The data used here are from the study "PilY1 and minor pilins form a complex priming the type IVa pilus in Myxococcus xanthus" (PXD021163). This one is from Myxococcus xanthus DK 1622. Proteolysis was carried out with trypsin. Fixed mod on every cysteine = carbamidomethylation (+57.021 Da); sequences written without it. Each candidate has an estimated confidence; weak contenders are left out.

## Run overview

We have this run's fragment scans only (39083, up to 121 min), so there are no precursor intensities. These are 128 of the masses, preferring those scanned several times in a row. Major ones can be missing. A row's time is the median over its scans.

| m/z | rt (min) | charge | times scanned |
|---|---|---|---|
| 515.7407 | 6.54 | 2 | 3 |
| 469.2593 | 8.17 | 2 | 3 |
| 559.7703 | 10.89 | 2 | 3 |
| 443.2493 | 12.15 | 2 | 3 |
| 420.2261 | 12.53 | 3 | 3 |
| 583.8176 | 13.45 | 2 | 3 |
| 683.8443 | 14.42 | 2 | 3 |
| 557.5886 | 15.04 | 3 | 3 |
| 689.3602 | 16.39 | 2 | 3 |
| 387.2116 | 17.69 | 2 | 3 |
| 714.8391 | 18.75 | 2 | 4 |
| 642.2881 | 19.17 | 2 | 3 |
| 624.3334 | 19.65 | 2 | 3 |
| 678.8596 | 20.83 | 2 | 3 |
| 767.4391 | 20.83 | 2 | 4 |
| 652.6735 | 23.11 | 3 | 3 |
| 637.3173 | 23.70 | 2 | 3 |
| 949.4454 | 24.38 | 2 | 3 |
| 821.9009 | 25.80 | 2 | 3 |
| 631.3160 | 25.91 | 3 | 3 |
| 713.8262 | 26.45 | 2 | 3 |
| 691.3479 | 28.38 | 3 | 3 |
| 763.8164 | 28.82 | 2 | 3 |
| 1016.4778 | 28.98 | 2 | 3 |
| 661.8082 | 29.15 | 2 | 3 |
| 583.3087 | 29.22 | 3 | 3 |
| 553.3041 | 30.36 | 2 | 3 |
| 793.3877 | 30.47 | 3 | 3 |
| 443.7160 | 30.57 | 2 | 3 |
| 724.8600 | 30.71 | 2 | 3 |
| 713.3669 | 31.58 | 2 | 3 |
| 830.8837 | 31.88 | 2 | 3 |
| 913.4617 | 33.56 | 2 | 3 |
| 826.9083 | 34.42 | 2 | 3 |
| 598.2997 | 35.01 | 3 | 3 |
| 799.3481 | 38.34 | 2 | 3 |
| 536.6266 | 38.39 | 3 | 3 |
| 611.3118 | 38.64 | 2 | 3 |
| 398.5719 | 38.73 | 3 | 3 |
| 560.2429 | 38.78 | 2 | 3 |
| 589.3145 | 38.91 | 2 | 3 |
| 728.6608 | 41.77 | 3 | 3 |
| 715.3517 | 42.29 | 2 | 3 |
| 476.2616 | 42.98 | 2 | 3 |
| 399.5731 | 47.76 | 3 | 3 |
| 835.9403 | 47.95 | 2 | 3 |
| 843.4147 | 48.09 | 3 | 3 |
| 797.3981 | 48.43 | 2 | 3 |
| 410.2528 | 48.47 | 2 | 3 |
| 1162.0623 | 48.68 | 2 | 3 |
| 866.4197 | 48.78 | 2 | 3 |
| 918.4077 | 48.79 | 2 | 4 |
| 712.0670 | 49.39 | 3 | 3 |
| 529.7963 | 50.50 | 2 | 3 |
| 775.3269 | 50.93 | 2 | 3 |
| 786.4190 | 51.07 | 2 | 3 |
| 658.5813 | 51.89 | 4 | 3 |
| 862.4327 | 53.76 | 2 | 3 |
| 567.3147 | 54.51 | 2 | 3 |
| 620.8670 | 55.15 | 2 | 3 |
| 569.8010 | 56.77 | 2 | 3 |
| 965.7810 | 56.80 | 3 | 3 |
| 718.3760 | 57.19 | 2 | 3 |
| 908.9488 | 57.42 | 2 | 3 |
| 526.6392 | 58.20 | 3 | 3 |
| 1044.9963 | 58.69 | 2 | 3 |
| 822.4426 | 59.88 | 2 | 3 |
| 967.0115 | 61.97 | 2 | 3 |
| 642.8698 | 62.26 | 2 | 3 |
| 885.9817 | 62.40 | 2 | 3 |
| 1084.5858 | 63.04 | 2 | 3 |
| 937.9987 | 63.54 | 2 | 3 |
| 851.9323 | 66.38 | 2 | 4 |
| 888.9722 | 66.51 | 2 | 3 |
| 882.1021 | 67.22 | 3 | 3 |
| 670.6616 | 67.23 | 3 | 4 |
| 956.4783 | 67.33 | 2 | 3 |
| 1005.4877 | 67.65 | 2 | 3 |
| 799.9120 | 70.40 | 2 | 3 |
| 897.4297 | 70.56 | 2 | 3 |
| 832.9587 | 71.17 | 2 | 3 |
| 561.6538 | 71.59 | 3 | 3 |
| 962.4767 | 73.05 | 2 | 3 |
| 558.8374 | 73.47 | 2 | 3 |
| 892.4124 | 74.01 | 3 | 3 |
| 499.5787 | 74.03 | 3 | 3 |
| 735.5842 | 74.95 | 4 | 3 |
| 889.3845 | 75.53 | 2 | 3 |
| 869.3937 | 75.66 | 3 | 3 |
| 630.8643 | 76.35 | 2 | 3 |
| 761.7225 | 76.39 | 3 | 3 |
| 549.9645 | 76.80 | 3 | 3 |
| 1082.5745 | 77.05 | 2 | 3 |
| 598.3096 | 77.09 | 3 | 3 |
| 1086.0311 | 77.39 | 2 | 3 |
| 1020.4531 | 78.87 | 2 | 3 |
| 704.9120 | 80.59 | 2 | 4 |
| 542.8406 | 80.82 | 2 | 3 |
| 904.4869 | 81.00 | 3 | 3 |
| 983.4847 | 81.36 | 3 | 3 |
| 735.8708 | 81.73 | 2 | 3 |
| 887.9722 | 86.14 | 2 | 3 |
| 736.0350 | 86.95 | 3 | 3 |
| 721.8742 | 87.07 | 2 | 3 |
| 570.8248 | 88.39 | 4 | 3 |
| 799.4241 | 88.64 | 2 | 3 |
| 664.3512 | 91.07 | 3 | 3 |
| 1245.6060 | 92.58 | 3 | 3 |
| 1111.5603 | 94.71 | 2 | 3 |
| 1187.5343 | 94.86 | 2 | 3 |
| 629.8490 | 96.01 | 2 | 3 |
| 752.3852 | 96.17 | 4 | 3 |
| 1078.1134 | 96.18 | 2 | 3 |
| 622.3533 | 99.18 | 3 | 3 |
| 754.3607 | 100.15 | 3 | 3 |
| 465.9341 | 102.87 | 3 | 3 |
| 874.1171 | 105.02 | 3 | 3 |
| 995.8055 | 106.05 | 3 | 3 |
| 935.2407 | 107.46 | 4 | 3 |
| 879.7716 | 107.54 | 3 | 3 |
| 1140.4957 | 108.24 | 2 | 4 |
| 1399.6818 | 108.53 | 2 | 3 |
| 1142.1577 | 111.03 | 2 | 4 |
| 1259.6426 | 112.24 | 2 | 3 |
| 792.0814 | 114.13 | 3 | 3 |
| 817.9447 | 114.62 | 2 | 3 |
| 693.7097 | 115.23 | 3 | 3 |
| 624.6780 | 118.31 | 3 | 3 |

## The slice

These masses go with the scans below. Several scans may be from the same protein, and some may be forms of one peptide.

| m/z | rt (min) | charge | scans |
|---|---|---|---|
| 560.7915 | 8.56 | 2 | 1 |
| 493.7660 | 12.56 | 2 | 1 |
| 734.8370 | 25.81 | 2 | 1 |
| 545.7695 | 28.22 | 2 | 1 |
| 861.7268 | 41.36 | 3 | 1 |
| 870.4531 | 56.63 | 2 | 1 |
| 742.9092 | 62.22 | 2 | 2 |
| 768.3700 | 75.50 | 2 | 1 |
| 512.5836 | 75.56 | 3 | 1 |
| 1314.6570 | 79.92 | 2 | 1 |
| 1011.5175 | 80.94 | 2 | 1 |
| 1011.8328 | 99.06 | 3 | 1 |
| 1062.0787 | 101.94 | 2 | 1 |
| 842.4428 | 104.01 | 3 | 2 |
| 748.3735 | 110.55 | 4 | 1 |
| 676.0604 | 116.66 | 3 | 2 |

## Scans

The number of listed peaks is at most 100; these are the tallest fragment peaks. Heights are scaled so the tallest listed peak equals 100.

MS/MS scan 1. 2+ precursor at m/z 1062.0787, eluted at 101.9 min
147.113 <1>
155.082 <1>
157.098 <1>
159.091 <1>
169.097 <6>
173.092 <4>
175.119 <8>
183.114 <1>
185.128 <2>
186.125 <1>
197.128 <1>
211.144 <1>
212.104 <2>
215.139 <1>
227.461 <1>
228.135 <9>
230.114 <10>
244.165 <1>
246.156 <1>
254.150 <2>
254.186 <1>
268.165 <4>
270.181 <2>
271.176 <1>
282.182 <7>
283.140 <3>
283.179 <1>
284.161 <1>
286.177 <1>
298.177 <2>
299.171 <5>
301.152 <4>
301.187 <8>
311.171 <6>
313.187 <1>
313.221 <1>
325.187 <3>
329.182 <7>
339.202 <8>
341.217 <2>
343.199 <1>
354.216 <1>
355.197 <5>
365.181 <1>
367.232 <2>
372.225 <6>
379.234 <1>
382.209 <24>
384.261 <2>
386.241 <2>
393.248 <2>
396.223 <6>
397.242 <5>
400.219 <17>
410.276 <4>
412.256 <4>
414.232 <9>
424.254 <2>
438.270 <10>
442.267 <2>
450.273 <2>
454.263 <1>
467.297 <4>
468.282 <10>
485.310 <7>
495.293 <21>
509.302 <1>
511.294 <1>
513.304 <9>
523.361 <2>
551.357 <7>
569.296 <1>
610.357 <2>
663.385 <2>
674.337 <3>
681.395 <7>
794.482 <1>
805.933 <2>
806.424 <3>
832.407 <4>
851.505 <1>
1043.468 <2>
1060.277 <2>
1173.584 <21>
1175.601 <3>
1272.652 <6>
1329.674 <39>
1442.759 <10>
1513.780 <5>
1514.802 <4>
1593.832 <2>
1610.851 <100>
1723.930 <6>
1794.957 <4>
Assignment: TAGVALPAIGVLPMGTGNAWAR, 0.99
Fragment matches: 1610.85 = y(16); 1329.67 = y(13); 382.21 = b(5)-H2O; 1173.58 = y(11); 495.29 = b(6)-H2O; 400.22 = b(5); 1442.76 = y(14); 438.27 = int PAIGV; 230.11 = b(3); 513.30 = b(6); 228.14 = int AGV; 301.19 = a(4); 339.20 = int PAIG; 175.12 = y(1); 329.18 = b(4); 551.36 = int PAIGVL; 485.31 = a(6); 681.40 = b(8); 282.18 = int ALP; 169.10 = int PA; 372.23 = a(5); 1272.65 = y(12); 311.17 = b(4)-H2O; 1723.93 = y(17); 299.17 = int AGVA; 832.41 = y(8); 1794.96 = y(18); 173.09 = b(2); 674.34 = y(6); 1043.47 = y(10)-NH3; 610.36 = b(7); 341.22 = int GVAL; 367.23 = int GVLP; 805.93 = y(16)^2+; 185.13 = int AL; 270.18 = int IGV; 1593.83 = y(16)-NH3; 212.10 = b(3)-H2O; 663.39 = b(8)-H2O; 159.09 = immonium W; 246.16 = y(2); 155.08 = b(2)-H2O; 794.48 = b(9); 211.14 = int LP; 157.10 = int GV; 851.51 = b(10)

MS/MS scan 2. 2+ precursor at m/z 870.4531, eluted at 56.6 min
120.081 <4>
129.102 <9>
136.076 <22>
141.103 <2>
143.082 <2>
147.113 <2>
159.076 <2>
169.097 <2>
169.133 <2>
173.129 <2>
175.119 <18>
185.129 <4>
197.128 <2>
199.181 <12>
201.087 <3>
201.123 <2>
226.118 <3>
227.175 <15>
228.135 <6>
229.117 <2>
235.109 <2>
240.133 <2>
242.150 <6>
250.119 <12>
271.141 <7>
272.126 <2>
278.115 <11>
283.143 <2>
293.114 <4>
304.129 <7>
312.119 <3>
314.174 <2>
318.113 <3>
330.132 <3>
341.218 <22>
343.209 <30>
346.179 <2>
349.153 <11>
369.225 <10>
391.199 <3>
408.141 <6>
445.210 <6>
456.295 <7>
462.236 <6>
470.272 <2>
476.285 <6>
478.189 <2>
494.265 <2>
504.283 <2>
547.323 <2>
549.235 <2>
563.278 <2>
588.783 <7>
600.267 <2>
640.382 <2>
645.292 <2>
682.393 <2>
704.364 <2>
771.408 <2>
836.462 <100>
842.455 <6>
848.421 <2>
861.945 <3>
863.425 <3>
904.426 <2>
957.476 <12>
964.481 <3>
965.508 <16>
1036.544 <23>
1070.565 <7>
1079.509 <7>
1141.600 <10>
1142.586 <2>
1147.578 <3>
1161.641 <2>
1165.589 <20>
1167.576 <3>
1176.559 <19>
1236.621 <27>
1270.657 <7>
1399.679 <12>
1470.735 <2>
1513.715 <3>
Assignment: LLNYAEAEPGPEIPAR, 0.99
Fragment matches: 836.46 = y(8); 343.21 = y(3); 1236.62 = y(12); 1036.54 = y(10); 136.08 = immonium Y; 341.22 = b(3); 1165.59 = y(11); 175.12 = y(1); 965.51 = y(9); 227.18 = b(2); 1399.68 = y(13); 199.18 = a(2); 250.12 = int NY-CO; 349.15 = int NYA; 278.12 = int NY; 456.30 = y(4); 462.24 = int LNYA; 476.29 = a(4); 228.14 = int LN; 330.13 = int EAE; 201.09 = int AE; 1513.72 = y(14); 861.95 = precursor-NH3^2+; 1147.58 = y(11)-H2O; 391.20 = int LNY; 312.12 = int EAE-H2O; 169.10 = int PA; 272.13 = int AEA; 504.28 = b(4); 704.36 = b(6); 682.39 = y(6); 235.11 = int YA; 141.10 = int PA-CO

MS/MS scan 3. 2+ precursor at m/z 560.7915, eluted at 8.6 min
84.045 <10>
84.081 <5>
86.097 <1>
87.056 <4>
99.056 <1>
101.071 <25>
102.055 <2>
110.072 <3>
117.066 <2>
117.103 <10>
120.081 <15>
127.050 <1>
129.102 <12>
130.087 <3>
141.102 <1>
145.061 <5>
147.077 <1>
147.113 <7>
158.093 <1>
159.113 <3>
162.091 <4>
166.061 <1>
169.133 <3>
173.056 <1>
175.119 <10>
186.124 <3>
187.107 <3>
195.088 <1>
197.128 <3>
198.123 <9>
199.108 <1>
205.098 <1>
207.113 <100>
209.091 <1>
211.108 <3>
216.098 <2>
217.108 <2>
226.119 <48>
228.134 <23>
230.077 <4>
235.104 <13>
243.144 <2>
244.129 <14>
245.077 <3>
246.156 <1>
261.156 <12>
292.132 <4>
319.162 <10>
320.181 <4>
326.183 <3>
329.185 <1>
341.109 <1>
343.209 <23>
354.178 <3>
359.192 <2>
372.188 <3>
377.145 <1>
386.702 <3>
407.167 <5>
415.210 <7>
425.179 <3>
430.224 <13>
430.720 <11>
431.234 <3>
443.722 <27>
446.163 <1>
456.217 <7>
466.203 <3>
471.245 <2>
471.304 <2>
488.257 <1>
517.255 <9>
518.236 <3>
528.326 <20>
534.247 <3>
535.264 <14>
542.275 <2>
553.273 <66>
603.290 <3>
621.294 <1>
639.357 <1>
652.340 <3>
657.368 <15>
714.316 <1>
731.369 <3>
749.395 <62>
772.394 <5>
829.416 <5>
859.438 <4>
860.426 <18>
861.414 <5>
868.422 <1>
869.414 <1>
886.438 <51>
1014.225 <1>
Assignment: GSVQPVPHGDK, 0.99
Fragment matches: 553.27 = y(5); 749.40 = y(7); 226.12 = b(3)-H2O; 101.07 = immonium Q; 860.43 = y(8)-NH3; 244.13 = b(3); 535.26 = y(5)-H2O; 430.22 = b(9)^2+; 129.10 = y(1)-H2O; 430.72 = y(8)-NH3^2+; 84.05 = immonium Q-NH3; 319.16 = y(3); 456.22 = y(4); 147.11 = y(1); 407.17 = int PHGD; 84.08 = immonium K-NH3; 145.06 = b(2); 859.44 = b(9); 652.34 = y(6); 372.19 = b(4); 603.29 = int PVPHGD; 354.18 = b(4)-H2O; 110.07 = immonium H; 130.09 = y(1)-NH3; 117.07 = a(2); 127.05 = b(2)-H2O
Probably mixed in: SFGGDEGKPAR, charge 2, m/z 560.77; its peaks: 175.12 = y(1); 246.16 = y(2); 292.13 = b(3); 343.21 = y(3); 471.30 = y(4); 528.33 = y(5); 657.37 = y(6); 772.39 = y(7); 829.42 = y(8); 886.44 = y(9)

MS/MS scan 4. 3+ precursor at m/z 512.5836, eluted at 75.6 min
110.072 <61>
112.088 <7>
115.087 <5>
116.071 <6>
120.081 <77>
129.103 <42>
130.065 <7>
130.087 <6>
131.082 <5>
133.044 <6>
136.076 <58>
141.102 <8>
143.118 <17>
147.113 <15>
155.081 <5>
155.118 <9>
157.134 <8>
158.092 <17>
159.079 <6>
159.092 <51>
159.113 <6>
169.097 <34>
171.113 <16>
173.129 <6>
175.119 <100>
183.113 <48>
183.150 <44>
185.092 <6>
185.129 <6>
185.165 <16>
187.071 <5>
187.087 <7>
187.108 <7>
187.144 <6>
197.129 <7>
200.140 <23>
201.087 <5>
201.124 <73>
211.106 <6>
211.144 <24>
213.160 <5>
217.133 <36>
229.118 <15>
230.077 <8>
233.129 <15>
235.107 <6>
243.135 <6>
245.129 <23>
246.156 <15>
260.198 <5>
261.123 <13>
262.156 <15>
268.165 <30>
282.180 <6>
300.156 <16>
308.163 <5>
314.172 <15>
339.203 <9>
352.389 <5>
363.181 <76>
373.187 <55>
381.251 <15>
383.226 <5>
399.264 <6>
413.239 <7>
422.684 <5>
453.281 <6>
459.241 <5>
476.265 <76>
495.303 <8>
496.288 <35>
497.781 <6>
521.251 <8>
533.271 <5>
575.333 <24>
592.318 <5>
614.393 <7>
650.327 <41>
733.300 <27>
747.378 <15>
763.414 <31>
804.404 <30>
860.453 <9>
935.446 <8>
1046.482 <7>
Assignment: EVPFQMGGDVIGMR, 0.99
Fragment matches: 175.12 = y(1); 120.08 = immonium F; 476.27 = y(4); 363.18 = y(3); 201.12 = a(2); 373.19 = int PFQ; 804.40 = y(8); 575.33 = y(5); 158.09 = y(1)-NH3; 229.12 = b(2); 747.38 = y(7); 935.45 = y(9); 230.08 = int GGD; 1046.48 = y(10)-NH3; 112.09 = immonium R-NH3; 211.11 = b(2)-H2O; 308.16 = b(3)-H2O; 459.24 = y(4)-NH3

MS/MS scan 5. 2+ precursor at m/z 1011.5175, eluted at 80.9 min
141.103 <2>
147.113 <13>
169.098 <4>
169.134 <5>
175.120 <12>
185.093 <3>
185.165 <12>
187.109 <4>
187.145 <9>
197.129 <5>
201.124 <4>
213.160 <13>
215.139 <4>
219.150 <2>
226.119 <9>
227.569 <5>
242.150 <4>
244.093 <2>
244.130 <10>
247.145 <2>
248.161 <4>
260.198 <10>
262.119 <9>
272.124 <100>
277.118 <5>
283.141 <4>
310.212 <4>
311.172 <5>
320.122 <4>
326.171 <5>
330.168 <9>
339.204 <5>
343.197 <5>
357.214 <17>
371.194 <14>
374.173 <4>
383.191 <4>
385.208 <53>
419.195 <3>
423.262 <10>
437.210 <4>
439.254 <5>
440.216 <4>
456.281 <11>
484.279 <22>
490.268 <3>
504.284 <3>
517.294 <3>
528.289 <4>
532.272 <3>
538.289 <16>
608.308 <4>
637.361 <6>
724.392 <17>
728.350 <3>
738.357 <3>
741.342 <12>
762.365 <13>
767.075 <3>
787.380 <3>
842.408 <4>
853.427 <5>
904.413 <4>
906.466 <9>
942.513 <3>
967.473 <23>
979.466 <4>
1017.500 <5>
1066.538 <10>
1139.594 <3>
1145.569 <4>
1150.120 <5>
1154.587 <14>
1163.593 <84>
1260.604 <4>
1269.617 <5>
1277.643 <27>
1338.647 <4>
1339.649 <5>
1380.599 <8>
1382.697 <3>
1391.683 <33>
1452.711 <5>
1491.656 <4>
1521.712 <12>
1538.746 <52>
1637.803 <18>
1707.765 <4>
Assignment: GDVIVFNNPVNESVDYIK, 0.99
Fragment matches: 272.12 = b(3); 1163.59 = y(10); 385.21 = b(4); 1538.75 = y(13); 1391.68 = y(12); 1277.64 = y(11); 967.47 = y(8); 484.28 = b(5); 1637.80 = y(14); 357.21 = a(4); 724.39 = y(6); 538.29 = y(4); 147.11 = y(1); 213.16 = int VI; 185.17 = int VI-CO; 1521.71 = y(13)-NH3; 456.28 = a(5); 244.13 = a(3); 423.26 = y(3); 1066.54 = y(9); 260.20 = y(2); 262.12 = int FN; 637.36 = y(5); 169.13 = int PV-CO; 311.17 = int NPV; 197.13 = int PV; 853.43 = y(7); 842.41 = b(8)-NH3; 187.11 = int SV; 440.22 = int PVNE; 169.10 = int SV-H2O; 1145.57 = y(10)-H2O; 1260.60 = y(11)-NH3; 247.15 = int VF; 244.09 = int NE; 219.15 = int VF-CO

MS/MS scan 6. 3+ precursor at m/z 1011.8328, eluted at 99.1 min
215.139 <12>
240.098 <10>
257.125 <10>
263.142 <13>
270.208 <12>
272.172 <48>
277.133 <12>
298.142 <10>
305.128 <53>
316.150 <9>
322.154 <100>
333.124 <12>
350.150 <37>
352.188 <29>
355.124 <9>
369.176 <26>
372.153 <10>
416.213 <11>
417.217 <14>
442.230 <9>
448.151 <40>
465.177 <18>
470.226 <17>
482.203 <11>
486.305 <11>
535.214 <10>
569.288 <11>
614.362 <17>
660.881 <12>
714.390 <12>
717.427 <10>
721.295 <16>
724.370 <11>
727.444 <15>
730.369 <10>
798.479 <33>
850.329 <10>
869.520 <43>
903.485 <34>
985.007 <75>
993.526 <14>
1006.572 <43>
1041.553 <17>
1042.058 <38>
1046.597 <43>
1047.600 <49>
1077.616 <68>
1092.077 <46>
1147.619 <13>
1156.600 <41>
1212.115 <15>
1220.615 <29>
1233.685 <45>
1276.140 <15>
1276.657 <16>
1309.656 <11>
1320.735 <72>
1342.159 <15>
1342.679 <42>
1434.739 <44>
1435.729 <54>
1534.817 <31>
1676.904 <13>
Assignment: WYDQQETLYEENLSGVAHAALQTLPR selected as M+1, 0.99
Fragment matches: 322.15 = a(2); 985.01 = y(18)^2+; 1320.74 = y(13); 1077.62 = y(10); 272.17 = y(2); 1092.08 = y(20)^2+; 1233.69 = y(12); 869.52 = y(8); 1006.57 = y(9); 1156.60 = y(21)^2+; 1042.06 = y(19)^2+ isotope; 350.15 = b(2); 903.49 = y(17)^2+; 798.48 = y(7); 1220.62 = y(22)^2+; 465.18 = b(3); 614.36 = y(5); 1041.55 = y(19)^2+; 721.30 = b(5); 1276.14 = y(23)-NH3^2+; 727.44 = y(6); 1212.12 = y(22)-NH3^2+; 1342.16 = y(24)^2+; 1676.90 = y(16); 215.14 = int TL; 660.88 = y(13)^2+; 486.31 = y(4); 535.21 = int YDQQ; 717.43 = y(14)^2+; 850.33 = b(6); 257.13 = int QQ; 372.15 = int DQQ

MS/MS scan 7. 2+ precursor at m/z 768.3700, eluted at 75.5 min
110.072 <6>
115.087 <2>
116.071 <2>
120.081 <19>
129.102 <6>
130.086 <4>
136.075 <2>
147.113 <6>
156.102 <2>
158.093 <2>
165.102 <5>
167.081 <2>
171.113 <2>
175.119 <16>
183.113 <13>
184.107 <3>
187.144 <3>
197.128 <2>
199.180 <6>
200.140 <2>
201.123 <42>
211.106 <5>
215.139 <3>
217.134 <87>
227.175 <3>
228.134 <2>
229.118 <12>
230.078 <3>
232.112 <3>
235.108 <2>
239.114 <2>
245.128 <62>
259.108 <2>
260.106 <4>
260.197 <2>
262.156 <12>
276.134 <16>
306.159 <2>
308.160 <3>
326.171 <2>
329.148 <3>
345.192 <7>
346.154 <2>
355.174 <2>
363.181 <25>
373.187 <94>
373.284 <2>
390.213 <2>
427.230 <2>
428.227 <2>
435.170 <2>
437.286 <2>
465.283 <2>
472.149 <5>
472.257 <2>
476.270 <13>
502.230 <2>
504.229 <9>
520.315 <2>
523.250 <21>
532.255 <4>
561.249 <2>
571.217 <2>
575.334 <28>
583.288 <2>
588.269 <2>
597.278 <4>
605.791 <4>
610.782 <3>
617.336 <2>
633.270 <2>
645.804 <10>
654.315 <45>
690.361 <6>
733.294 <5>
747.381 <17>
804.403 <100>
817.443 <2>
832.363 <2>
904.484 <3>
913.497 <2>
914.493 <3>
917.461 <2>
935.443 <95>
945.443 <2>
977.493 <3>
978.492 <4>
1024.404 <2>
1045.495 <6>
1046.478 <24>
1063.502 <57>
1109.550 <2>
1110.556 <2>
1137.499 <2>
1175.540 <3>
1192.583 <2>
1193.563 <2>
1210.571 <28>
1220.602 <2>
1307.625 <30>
The same neutral mass as scan 4, in a different charge state and at about the same time. Recurring here: scan 4's b(2), y(1), y(3), y(5), y(7), y(8) and y(9).
Assignment: EVPFQMGGDVIGMR, 0.99
Fragment matches: 804.40 = y(8); 935.44 = y(9); 373.19 = int PFQ; 217.13 = int PF-CO; 245.13 = int PF; 1063.50 = y(10); 654.32 = y(12)^2+; 201.12 = a(2); 1307.63 = y(12); 1210.57 = y(11); 575.33 = y(5); 363.18 = y(3); 1046.48 = y(10)-NH3; 523.25 = y(10)-H2O^2+; 120.08 = immonium F; 747.38 = y(7); 276.13 = int FQ; 175.12 = y(1); 229.12 = b(2); 645.80 = y(12)-NH3^2+; 504.23 = int PFQM; 1045.50 = y(10)-H2O; 690.36 = y(6); 211.11 = b(2)-H2O; 260.11 = int QM; 605.79 = y(11)^2+; 532.26 = y(10)^2+; 597.28 = y(11)-NH3^2+; 308.16 = b(3)-H2O; 230.08 = int GGD; 232.11 = int QM-CO; 329.15 = int GGDV; 306.16 = y(2); 158.09 = y(1)-NH3; 346.15 = y(3)-NH3; 472.26 = int VPFQ; 197.13 = int VP; 326.17 = b(3); 171.11 = int IG; 583.29 = b(5)-H2O; 561.25 = int PFQMG

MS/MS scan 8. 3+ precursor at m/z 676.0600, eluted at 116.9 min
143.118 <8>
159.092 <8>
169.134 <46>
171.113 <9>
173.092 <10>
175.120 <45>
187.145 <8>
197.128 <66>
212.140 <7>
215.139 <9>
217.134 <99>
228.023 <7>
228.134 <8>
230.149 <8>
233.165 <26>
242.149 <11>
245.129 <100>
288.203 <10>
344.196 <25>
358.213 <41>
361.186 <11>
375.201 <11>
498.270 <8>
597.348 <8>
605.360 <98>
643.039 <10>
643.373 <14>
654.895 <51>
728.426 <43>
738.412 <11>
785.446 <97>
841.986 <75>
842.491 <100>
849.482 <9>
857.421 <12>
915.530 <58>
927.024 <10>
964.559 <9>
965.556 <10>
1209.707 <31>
Assignment: VPFLNFVPFVIVRPPER, 0.99
Fragment matches: 245.13 = int PF; 842.49 = y(14)^2+ isotope; 217.13 = int PF-CO; 605.36 = y(10)^2+; 785.45 = y(13)^2+; 841.99 = y(14)^2+; 197.13 = b(2); 915.53 = y(15)^2+; 654.90 = y(11)^2+; 169.13 = a(2); 175.12 = y(1); 728.43 = y(12)^2+; 358.21 = int PFL; 1209.71 = y(10); 344.20 = b(3); 643.37 = y(16)^3+ isotope; 375.20 = int FLN; 361.19 = int NFV; 643.04 = y(16)^3+; 849.48 = y(7)-NH3; 228.13 = int LN; 498.27 = y(4)

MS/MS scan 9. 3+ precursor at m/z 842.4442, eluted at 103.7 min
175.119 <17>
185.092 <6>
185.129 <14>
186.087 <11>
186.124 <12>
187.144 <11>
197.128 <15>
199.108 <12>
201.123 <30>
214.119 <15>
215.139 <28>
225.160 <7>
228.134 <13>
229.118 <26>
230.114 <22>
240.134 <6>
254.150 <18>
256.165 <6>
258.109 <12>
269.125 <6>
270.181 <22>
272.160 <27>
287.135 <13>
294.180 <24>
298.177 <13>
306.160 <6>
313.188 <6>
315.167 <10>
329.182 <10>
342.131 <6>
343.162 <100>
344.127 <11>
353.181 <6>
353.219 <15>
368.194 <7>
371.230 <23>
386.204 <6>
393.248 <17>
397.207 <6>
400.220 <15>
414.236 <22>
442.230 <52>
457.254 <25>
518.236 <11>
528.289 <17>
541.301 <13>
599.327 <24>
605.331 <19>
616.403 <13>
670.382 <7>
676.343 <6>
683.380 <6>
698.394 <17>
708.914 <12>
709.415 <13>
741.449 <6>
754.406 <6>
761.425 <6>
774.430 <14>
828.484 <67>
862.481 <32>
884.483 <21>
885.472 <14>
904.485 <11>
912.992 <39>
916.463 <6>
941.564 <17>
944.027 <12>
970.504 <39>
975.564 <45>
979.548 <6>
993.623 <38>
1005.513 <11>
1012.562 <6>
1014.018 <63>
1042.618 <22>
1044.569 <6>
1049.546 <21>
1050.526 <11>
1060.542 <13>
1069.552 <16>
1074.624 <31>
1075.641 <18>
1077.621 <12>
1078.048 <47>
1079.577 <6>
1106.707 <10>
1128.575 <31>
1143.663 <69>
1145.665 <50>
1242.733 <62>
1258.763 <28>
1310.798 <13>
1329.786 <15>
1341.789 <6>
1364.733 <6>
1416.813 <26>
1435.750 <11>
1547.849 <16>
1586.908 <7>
Assignment: unidentified

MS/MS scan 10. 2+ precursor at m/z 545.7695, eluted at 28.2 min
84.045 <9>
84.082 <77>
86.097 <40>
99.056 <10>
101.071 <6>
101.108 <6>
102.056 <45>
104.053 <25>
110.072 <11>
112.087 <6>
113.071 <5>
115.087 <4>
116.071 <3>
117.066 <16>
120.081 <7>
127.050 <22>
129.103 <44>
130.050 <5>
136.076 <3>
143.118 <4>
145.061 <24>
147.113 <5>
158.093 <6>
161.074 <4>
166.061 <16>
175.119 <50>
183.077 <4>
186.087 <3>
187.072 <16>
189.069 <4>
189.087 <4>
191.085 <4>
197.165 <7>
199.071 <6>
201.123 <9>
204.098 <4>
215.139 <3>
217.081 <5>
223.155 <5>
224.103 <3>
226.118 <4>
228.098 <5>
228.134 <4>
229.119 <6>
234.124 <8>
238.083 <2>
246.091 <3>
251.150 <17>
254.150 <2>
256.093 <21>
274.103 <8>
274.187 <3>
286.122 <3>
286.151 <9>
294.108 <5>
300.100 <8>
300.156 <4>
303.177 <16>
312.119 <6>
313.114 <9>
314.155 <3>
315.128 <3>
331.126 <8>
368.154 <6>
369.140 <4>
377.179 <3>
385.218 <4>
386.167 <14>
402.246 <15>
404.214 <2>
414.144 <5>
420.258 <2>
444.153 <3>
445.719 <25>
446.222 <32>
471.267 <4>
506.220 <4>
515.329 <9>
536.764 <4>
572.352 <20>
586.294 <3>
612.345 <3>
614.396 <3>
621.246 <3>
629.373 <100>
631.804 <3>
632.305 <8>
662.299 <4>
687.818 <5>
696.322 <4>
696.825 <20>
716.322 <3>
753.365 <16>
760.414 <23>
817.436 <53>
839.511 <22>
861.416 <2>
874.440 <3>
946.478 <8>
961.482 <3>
Assignment: GSEGMGGLVQR, 0.99
Fragment matches: 629.37 = y(6); 817.44 = y(8); 175.12 = y(1); 102.06 = immonium E; 86.10 = immonium L/I; 104.05 = immonium M; 145.06 = b(2); 760.41 = y(7); 127.05 = b(2)-H2O; 256.09 = b(3)-H2O; 572.35 = y(5); 187.07 = int EG; 303.18 = y(2); 117.07 = a(2); 402.25 = y(3); 84.05 = immonium E-H2O; 286.15 = y(2)-NH3; 313.11 = b(4)-H2O; 515.33 = y(4); 946.48 = y(9); 274.10 = b(3); 331.13 = b(4); 112.09 = immonium R-NH3; 158.09 = y(1)-NH3; 101.07 = immonium Q; 199.07 = int SE-H2O; 217.08 = int SE; 228.13 = int VQ; 189.09 = int SE-CO; 189.07 = int GM; 385.22 = y(3)-NH3; 161.07 = int GM-CO; 536.76 = precursor-H2O^2+; 246.09 = int GMG; 612.35 = y(6)-NH3; 444.15 = b(5)-H2O

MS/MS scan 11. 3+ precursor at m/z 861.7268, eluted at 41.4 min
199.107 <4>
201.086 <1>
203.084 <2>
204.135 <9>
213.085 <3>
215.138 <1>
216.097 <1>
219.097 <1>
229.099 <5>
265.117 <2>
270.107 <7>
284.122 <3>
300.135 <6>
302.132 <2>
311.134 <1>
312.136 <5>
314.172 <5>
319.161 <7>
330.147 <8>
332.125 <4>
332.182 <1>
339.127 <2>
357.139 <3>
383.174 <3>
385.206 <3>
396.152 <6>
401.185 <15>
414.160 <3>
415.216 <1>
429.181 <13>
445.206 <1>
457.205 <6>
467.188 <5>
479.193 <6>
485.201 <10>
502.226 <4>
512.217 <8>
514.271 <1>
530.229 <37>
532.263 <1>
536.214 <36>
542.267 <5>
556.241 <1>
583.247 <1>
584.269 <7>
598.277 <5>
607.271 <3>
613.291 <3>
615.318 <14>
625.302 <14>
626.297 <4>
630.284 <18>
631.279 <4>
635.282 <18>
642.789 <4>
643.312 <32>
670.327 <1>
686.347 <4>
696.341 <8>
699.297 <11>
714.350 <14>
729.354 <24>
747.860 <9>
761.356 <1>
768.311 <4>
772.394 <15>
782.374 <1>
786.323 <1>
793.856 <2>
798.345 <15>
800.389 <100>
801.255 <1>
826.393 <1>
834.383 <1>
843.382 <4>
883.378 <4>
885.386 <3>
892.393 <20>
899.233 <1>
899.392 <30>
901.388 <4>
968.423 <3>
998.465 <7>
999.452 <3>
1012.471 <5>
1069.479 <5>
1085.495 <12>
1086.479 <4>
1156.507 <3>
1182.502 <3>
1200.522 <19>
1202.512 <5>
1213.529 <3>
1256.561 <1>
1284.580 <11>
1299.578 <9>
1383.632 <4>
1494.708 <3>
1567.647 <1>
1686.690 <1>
Assignment: RQETDVAPDGSGAVDSVTYVGCDGK, 0.99
Fragment matches: 800.39 = b(7); 536.21 = y(5); 899.39 = y(8); 729.35 = b(6); 892.39 = y(18)^2+; 1200.52 = y(11); 630.28 = b(5); 635.28 = y(6); 798.35 = y(7); 772.39 = a(7); 1085.50 = y(10); 1284.58 = b(13); 485.20 = int PDGSGA; 204.14 = y(2); 1299.58 = y(12); 319.16 = y(3); 270.11 = int PDG; 998.47 = y(9); 479.19 = y(4); 1012.47 = b(9); 598.28 = b(12)-H2O^2+; 1069.48 = b(10); 642.79 = b(13)^2+; 883.38 = y(18)-H2O^2+; 357.14 = int PDGS; 213.09 = int PD; 607.27 = b(12)^2+; 414.16 = int PDGSG; 284.12 = int APD; 1182.50 = y(11)-H2O; 302.13 = y(3)-NH3; 265.12 = int TY; 782.37 = b(7)-H2O; 216.10 = int SGA; 834.38 = b(17)-NH3^2+

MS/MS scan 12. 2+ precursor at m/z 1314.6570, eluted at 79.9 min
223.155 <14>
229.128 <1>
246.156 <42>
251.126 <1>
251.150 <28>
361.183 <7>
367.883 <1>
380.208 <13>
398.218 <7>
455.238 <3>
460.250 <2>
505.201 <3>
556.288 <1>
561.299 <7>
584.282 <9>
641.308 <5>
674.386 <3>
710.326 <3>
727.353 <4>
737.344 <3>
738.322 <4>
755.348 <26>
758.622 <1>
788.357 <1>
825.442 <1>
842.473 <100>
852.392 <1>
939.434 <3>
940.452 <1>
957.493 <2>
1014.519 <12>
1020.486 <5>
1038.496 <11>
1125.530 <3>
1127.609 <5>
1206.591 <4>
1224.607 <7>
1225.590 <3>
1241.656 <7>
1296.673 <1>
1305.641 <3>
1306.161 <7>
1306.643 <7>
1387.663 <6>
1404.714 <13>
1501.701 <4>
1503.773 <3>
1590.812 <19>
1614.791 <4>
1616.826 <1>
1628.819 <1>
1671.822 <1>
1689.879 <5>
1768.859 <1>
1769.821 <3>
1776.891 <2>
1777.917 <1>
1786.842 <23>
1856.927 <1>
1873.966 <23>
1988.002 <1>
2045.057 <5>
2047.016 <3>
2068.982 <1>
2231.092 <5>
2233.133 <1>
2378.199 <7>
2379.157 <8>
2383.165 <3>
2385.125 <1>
Assignment: HLFGEGNPSVSVYNLGDPALTVDAR, 0.99
Fragment matches: 842.47 = y(8); 246.16 = y(2); 251.15 = b(2); 755.35 = b(7); 1786.84 = b(17); 1873.97 = y(18); 1590.81 = y(15); 223.16 = a(2); 1404.71 = y(13); 380.21 = b(3)-H2O; 1014.52 = y(10); 1038.50 = b(10); 584.28 = b(5); 361.18 = y(3); 398.22 = b(3); 2378.20 = y(23); 561.30 = y(5); 1241.66 = y(12); 1306.16 = precursor-NH3^2+; 1224.61 = b(12); 1387.66 = b(13); 1127.61 = y(11); 2231.09 = y(22); 1020.49 = b(10)-H2O; 2045.06 = y(20); 1689.88 = y(16); 641.31 = b(6); 1614.79 = b(15); 1206.59 = b(12)-H2O; 738.32 = b(7)-NH3; 1501.70 = b(14); 727.35 = a(7); 1503.77 = y(14); 939.43 = b(9); 2383.17 = b(23); 1125.53 = b(11); 1769.82 = b(17)-NH3; 737.34 = b(7)-H2O; 455.24 = b(4); 674.39 = y(6); 1305.64 = precursor-H2O^2+; 1776.89 = y(17); 957.49 = y(9); 460.25 = y(4); 825.44 = y(8)-NH3; 556.29 = a(5); 1988.00 = y(19); 852.39 = b(8); 1671.82 = b(16); 229.13 = y(2)-NH3; 1856.93 = y(18)-NH3

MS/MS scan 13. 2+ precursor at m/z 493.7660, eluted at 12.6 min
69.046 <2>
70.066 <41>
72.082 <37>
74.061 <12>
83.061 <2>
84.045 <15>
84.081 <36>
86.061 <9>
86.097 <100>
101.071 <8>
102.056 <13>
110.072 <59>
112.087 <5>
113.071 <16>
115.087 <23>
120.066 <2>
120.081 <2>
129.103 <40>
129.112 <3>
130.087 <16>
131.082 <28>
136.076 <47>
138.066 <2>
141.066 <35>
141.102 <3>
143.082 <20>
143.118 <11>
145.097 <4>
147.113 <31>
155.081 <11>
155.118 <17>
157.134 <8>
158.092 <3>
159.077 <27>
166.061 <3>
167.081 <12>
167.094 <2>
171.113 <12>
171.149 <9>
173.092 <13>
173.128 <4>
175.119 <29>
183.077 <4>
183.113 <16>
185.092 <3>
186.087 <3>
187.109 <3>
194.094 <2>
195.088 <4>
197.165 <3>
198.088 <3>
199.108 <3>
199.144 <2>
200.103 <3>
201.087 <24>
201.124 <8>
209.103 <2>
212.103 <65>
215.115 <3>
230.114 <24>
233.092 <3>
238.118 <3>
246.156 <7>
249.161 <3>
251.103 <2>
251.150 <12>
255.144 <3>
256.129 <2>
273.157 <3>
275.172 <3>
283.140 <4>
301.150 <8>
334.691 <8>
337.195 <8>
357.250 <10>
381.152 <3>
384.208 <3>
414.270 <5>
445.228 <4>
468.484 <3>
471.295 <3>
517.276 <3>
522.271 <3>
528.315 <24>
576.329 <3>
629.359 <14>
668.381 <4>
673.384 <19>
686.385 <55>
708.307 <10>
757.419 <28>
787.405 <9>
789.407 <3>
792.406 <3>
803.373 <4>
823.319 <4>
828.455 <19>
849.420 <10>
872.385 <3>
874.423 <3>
Assignment: GTAAGTGGGPLK, 0.99
Fragment matches: 86.10 = immonium L/I; 212.10 = b(3)-H2O; 686.39 = y(8); 70.07 = immonium P; 129.10 = y(1)-H2O; 84.08 = immonium K-NH3; 141.07 = b(2)-H2O; 147.11 = y(1); 131.08 = a(2); 757.42 = y(9); 159.08 = b(2); 528.32 = y(6); 230.11 = b(3); 115.09 = int AA-CO; 143.08 = int AA; 828.46 = y(10); 130.09 = y(1)-NH3; 629.36 = y(7); 173.09 = int TA; 74.06 = immonium T; 155.08 = int GP; 357.25 = y(3); 334.69 = y(8)-H2O^2+; 301.15 = b(4); 414.27 = y(4); 145.10 = int TA-CO; 283.14 = b(4)-H2O; 668.38 = y(8)-H2O; 471.30 = y(5); 273.16 = a(4); 200.10 = int AAG

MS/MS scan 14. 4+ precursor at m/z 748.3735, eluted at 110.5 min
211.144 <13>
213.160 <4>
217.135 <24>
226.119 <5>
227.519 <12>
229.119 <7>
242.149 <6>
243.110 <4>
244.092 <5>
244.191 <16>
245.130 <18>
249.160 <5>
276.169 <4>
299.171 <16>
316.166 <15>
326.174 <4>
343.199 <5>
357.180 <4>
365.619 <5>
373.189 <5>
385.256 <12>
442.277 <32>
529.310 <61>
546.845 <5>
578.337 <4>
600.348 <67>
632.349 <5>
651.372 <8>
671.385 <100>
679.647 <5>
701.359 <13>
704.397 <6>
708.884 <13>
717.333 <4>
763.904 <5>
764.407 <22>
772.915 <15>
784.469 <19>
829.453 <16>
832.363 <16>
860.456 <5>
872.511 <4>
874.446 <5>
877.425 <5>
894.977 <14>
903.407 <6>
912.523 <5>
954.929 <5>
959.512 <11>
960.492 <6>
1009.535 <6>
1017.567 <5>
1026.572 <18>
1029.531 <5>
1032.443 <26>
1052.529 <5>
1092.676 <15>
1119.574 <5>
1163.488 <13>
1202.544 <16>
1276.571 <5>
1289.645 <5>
Assignment: VAPFAGTGWDAEMIQDFKNQLAASGPLR, 0.99
Fragment matches: 671.39 = y(7); 600.35 = y(6); 529.31 = y(5); 442.28 = y(4); 217.14 = int PF-CO; 764.41 = y(14)-NH3^2+; 784.47 = y(8); 1026.57 = y(10); 245.13 = int PF; 829.45 = y(15)^2+; 1202.54 = b(12); 772.92 = y(14)^2+; 316.17 = int APF; 894.98 = y(16)^2+; 211.14 = int PL; 708.88 = y(13)^2+; 701.36 = b(8); 385.26 = y(3); 651.37 = y(12)^2+; 242.15 = int IQ; 1009.54 = y(10)-NH3; 343.20 = int LAAS; 1052.53 = y(19)^2+; 763.90 = y(14)-H2O^2+; 912.52 = y(9); 373.19 = int MIQ; 244.09 = int QD; 357.18 = int IQD; 276.17 = int FK; 243.11 = int NQ

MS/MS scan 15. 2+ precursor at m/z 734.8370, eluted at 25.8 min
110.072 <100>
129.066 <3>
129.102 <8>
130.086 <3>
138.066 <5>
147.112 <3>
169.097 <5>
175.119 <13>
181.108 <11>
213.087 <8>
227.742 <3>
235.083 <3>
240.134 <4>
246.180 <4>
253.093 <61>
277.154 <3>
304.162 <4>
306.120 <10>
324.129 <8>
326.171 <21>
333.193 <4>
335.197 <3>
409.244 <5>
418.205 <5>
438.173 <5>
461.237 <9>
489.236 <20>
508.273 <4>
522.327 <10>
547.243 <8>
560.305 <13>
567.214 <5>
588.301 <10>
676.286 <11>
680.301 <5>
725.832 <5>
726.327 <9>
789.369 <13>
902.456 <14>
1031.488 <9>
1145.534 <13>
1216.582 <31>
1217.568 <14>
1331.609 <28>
Assignment: HDANELLEENER, 0.99
Fragment matches: 110.07 = immonium H; 253.09 = b(2); 1216.58 = y(10); 1331.61 = y(11); 902.46 = y(7); 175.12 = y(1); 1145.53 = y(9); 789.37 = y(6); 676.29 = y(5); 306.12 = b(3)-H2O; 726.33 = precursor-NH3^2+; 1031.49 = y(8); 324.13 = b(3); 547.24 = y(4); 418.21 = y(3); 725.83 = precursor-H2O^2+; 567.21 = b(5); 680.30 = b(6); 438.17 = b(4); 304.16 = y(2); 235.08 = b(2)-H2O

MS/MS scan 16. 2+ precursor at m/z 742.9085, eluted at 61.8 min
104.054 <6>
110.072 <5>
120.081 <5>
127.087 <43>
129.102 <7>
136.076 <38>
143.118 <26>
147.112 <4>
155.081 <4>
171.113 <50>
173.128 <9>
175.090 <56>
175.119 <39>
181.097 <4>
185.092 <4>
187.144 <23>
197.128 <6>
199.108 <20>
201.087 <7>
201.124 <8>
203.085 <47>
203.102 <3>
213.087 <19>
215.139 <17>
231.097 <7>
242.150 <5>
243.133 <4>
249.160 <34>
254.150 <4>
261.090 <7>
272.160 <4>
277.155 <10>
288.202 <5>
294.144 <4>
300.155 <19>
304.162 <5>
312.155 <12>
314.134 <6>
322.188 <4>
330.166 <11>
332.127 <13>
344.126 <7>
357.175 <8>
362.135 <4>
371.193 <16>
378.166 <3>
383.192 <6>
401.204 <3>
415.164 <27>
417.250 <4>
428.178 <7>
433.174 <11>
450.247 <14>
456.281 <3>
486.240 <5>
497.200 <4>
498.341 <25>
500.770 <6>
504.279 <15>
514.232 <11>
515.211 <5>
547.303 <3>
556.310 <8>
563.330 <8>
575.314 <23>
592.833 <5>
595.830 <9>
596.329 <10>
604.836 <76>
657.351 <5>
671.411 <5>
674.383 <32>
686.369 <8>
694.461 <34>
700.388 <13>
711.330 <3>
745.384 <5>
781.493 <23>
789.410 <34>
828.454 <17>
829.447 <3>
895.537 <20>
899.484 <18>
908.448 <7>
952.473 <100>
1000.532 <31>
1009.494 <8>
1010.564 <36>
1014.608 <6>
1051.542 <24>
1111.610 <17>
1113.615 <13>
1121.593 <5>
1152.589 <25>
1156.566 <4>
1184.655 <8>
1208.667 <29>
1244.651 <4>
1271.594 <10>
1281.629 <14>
Assignment: GLEALTAQHLGAFR selected as M+1, 0.99
Fragment matches: 171.11 = b(2); 175.12 = y(1); 1000.53 = y(9); 143.12 = a(2); 300.16 = b(3); 899.48 = y(8); 828.45 = y(7); 371.19 = b(4); 450.25 = y(4); 1113.62 = y(10); 700.39 = y(6); 563.33 = y(5); 1184.66 = y(11); 500.77 = y(9)^2+; 120.08 = immonium F; 242.15 = int LGA; 592.83 = y(11)^2+; 657.35 = y(12)^2+; 110.07 = immonium H; 272.16 = a(3); 322.19 = y(2)

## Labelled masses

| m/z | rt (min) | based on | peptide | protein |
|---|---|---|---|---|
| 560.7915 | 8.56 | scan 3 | GSVQPVPHGDK | DAGKc domain-containing protein (Q1CWB7) |
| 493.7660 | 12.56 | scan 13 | GTAAGTGGGPLK | mreC |
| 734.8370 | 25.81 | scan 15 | HDANELLEENER | lepB |
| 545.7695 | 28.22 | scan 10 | GSEGMGGLVQR | DAGKc domain-containing protein (Q1CWB7) |
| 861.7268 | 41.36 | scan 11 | RQETDVAPDGSGAVDSVTYVGCDGK | Lipoprotein (Q1D463) |
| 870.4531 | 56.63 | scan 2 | LLNYAEAEPGPEIPAR | mreC |
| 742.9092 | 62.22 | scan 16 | GLEALTAQHLGAFR selected as M+1 | lepB |
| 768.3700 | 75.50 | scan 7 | EVPFQMGGDVIGMR | DAGKc domain-containing protein (Q1CWB7) |
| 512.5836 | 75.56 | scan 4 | EVPFQMGGDVIGMR | DAGKc domain-containing protein (Q1CWB7) |
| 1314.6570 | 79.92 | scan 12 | HLFGEGNPSVSVYNLGDPALTVDAR | DAGKc domain-containing protein (Q1CWB7) |
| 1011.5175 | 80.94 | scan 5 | GDVIVFNNPVNESVDYIK | lepB |
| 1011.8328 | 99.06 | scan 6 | WYDQQETLYEENLSGVAHAALQTLPR selected as M+1 | lepB |
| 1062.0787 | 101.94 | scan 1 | TAGVALPAIGVLPMGTGNAWAR | DAGKc domain-containing protein (Q1CWB7) |
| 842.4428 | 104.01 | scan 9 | no label | - |
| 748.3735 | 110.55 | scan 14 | VAPFAGTGWDAEMIQDFKNQLAASGPLR | DAGKc domain-containing protein (Q1CWB7) |
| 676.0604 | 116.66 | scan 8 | VPFLNFVPFVIVRPPER | lepB |

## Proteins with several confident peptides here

- Scans 1, 3, 4, 7, 10, 12 and 14: 6 peptides of DAGKc domain-containing protein (MXAN_7193, Q1CWB7). These scans cover residues 22-32, 82-103, 139-166, 187-222 and 303-316 of its 342 residues.
- Scans 2 and 13: 2 peptides of Cell shape-determining protein MreC (mreC, Q1D909). These scans cover residues 107-122 and 192-203 of its 286 residues.
- Scans 5, 6, 8, 15 and 16: 5 peptides of Signal peptidase I (lepB, Q1D6M0). These scans cover residues 106-117, 161-174, 231-265 and 309-334 of its 418 residues.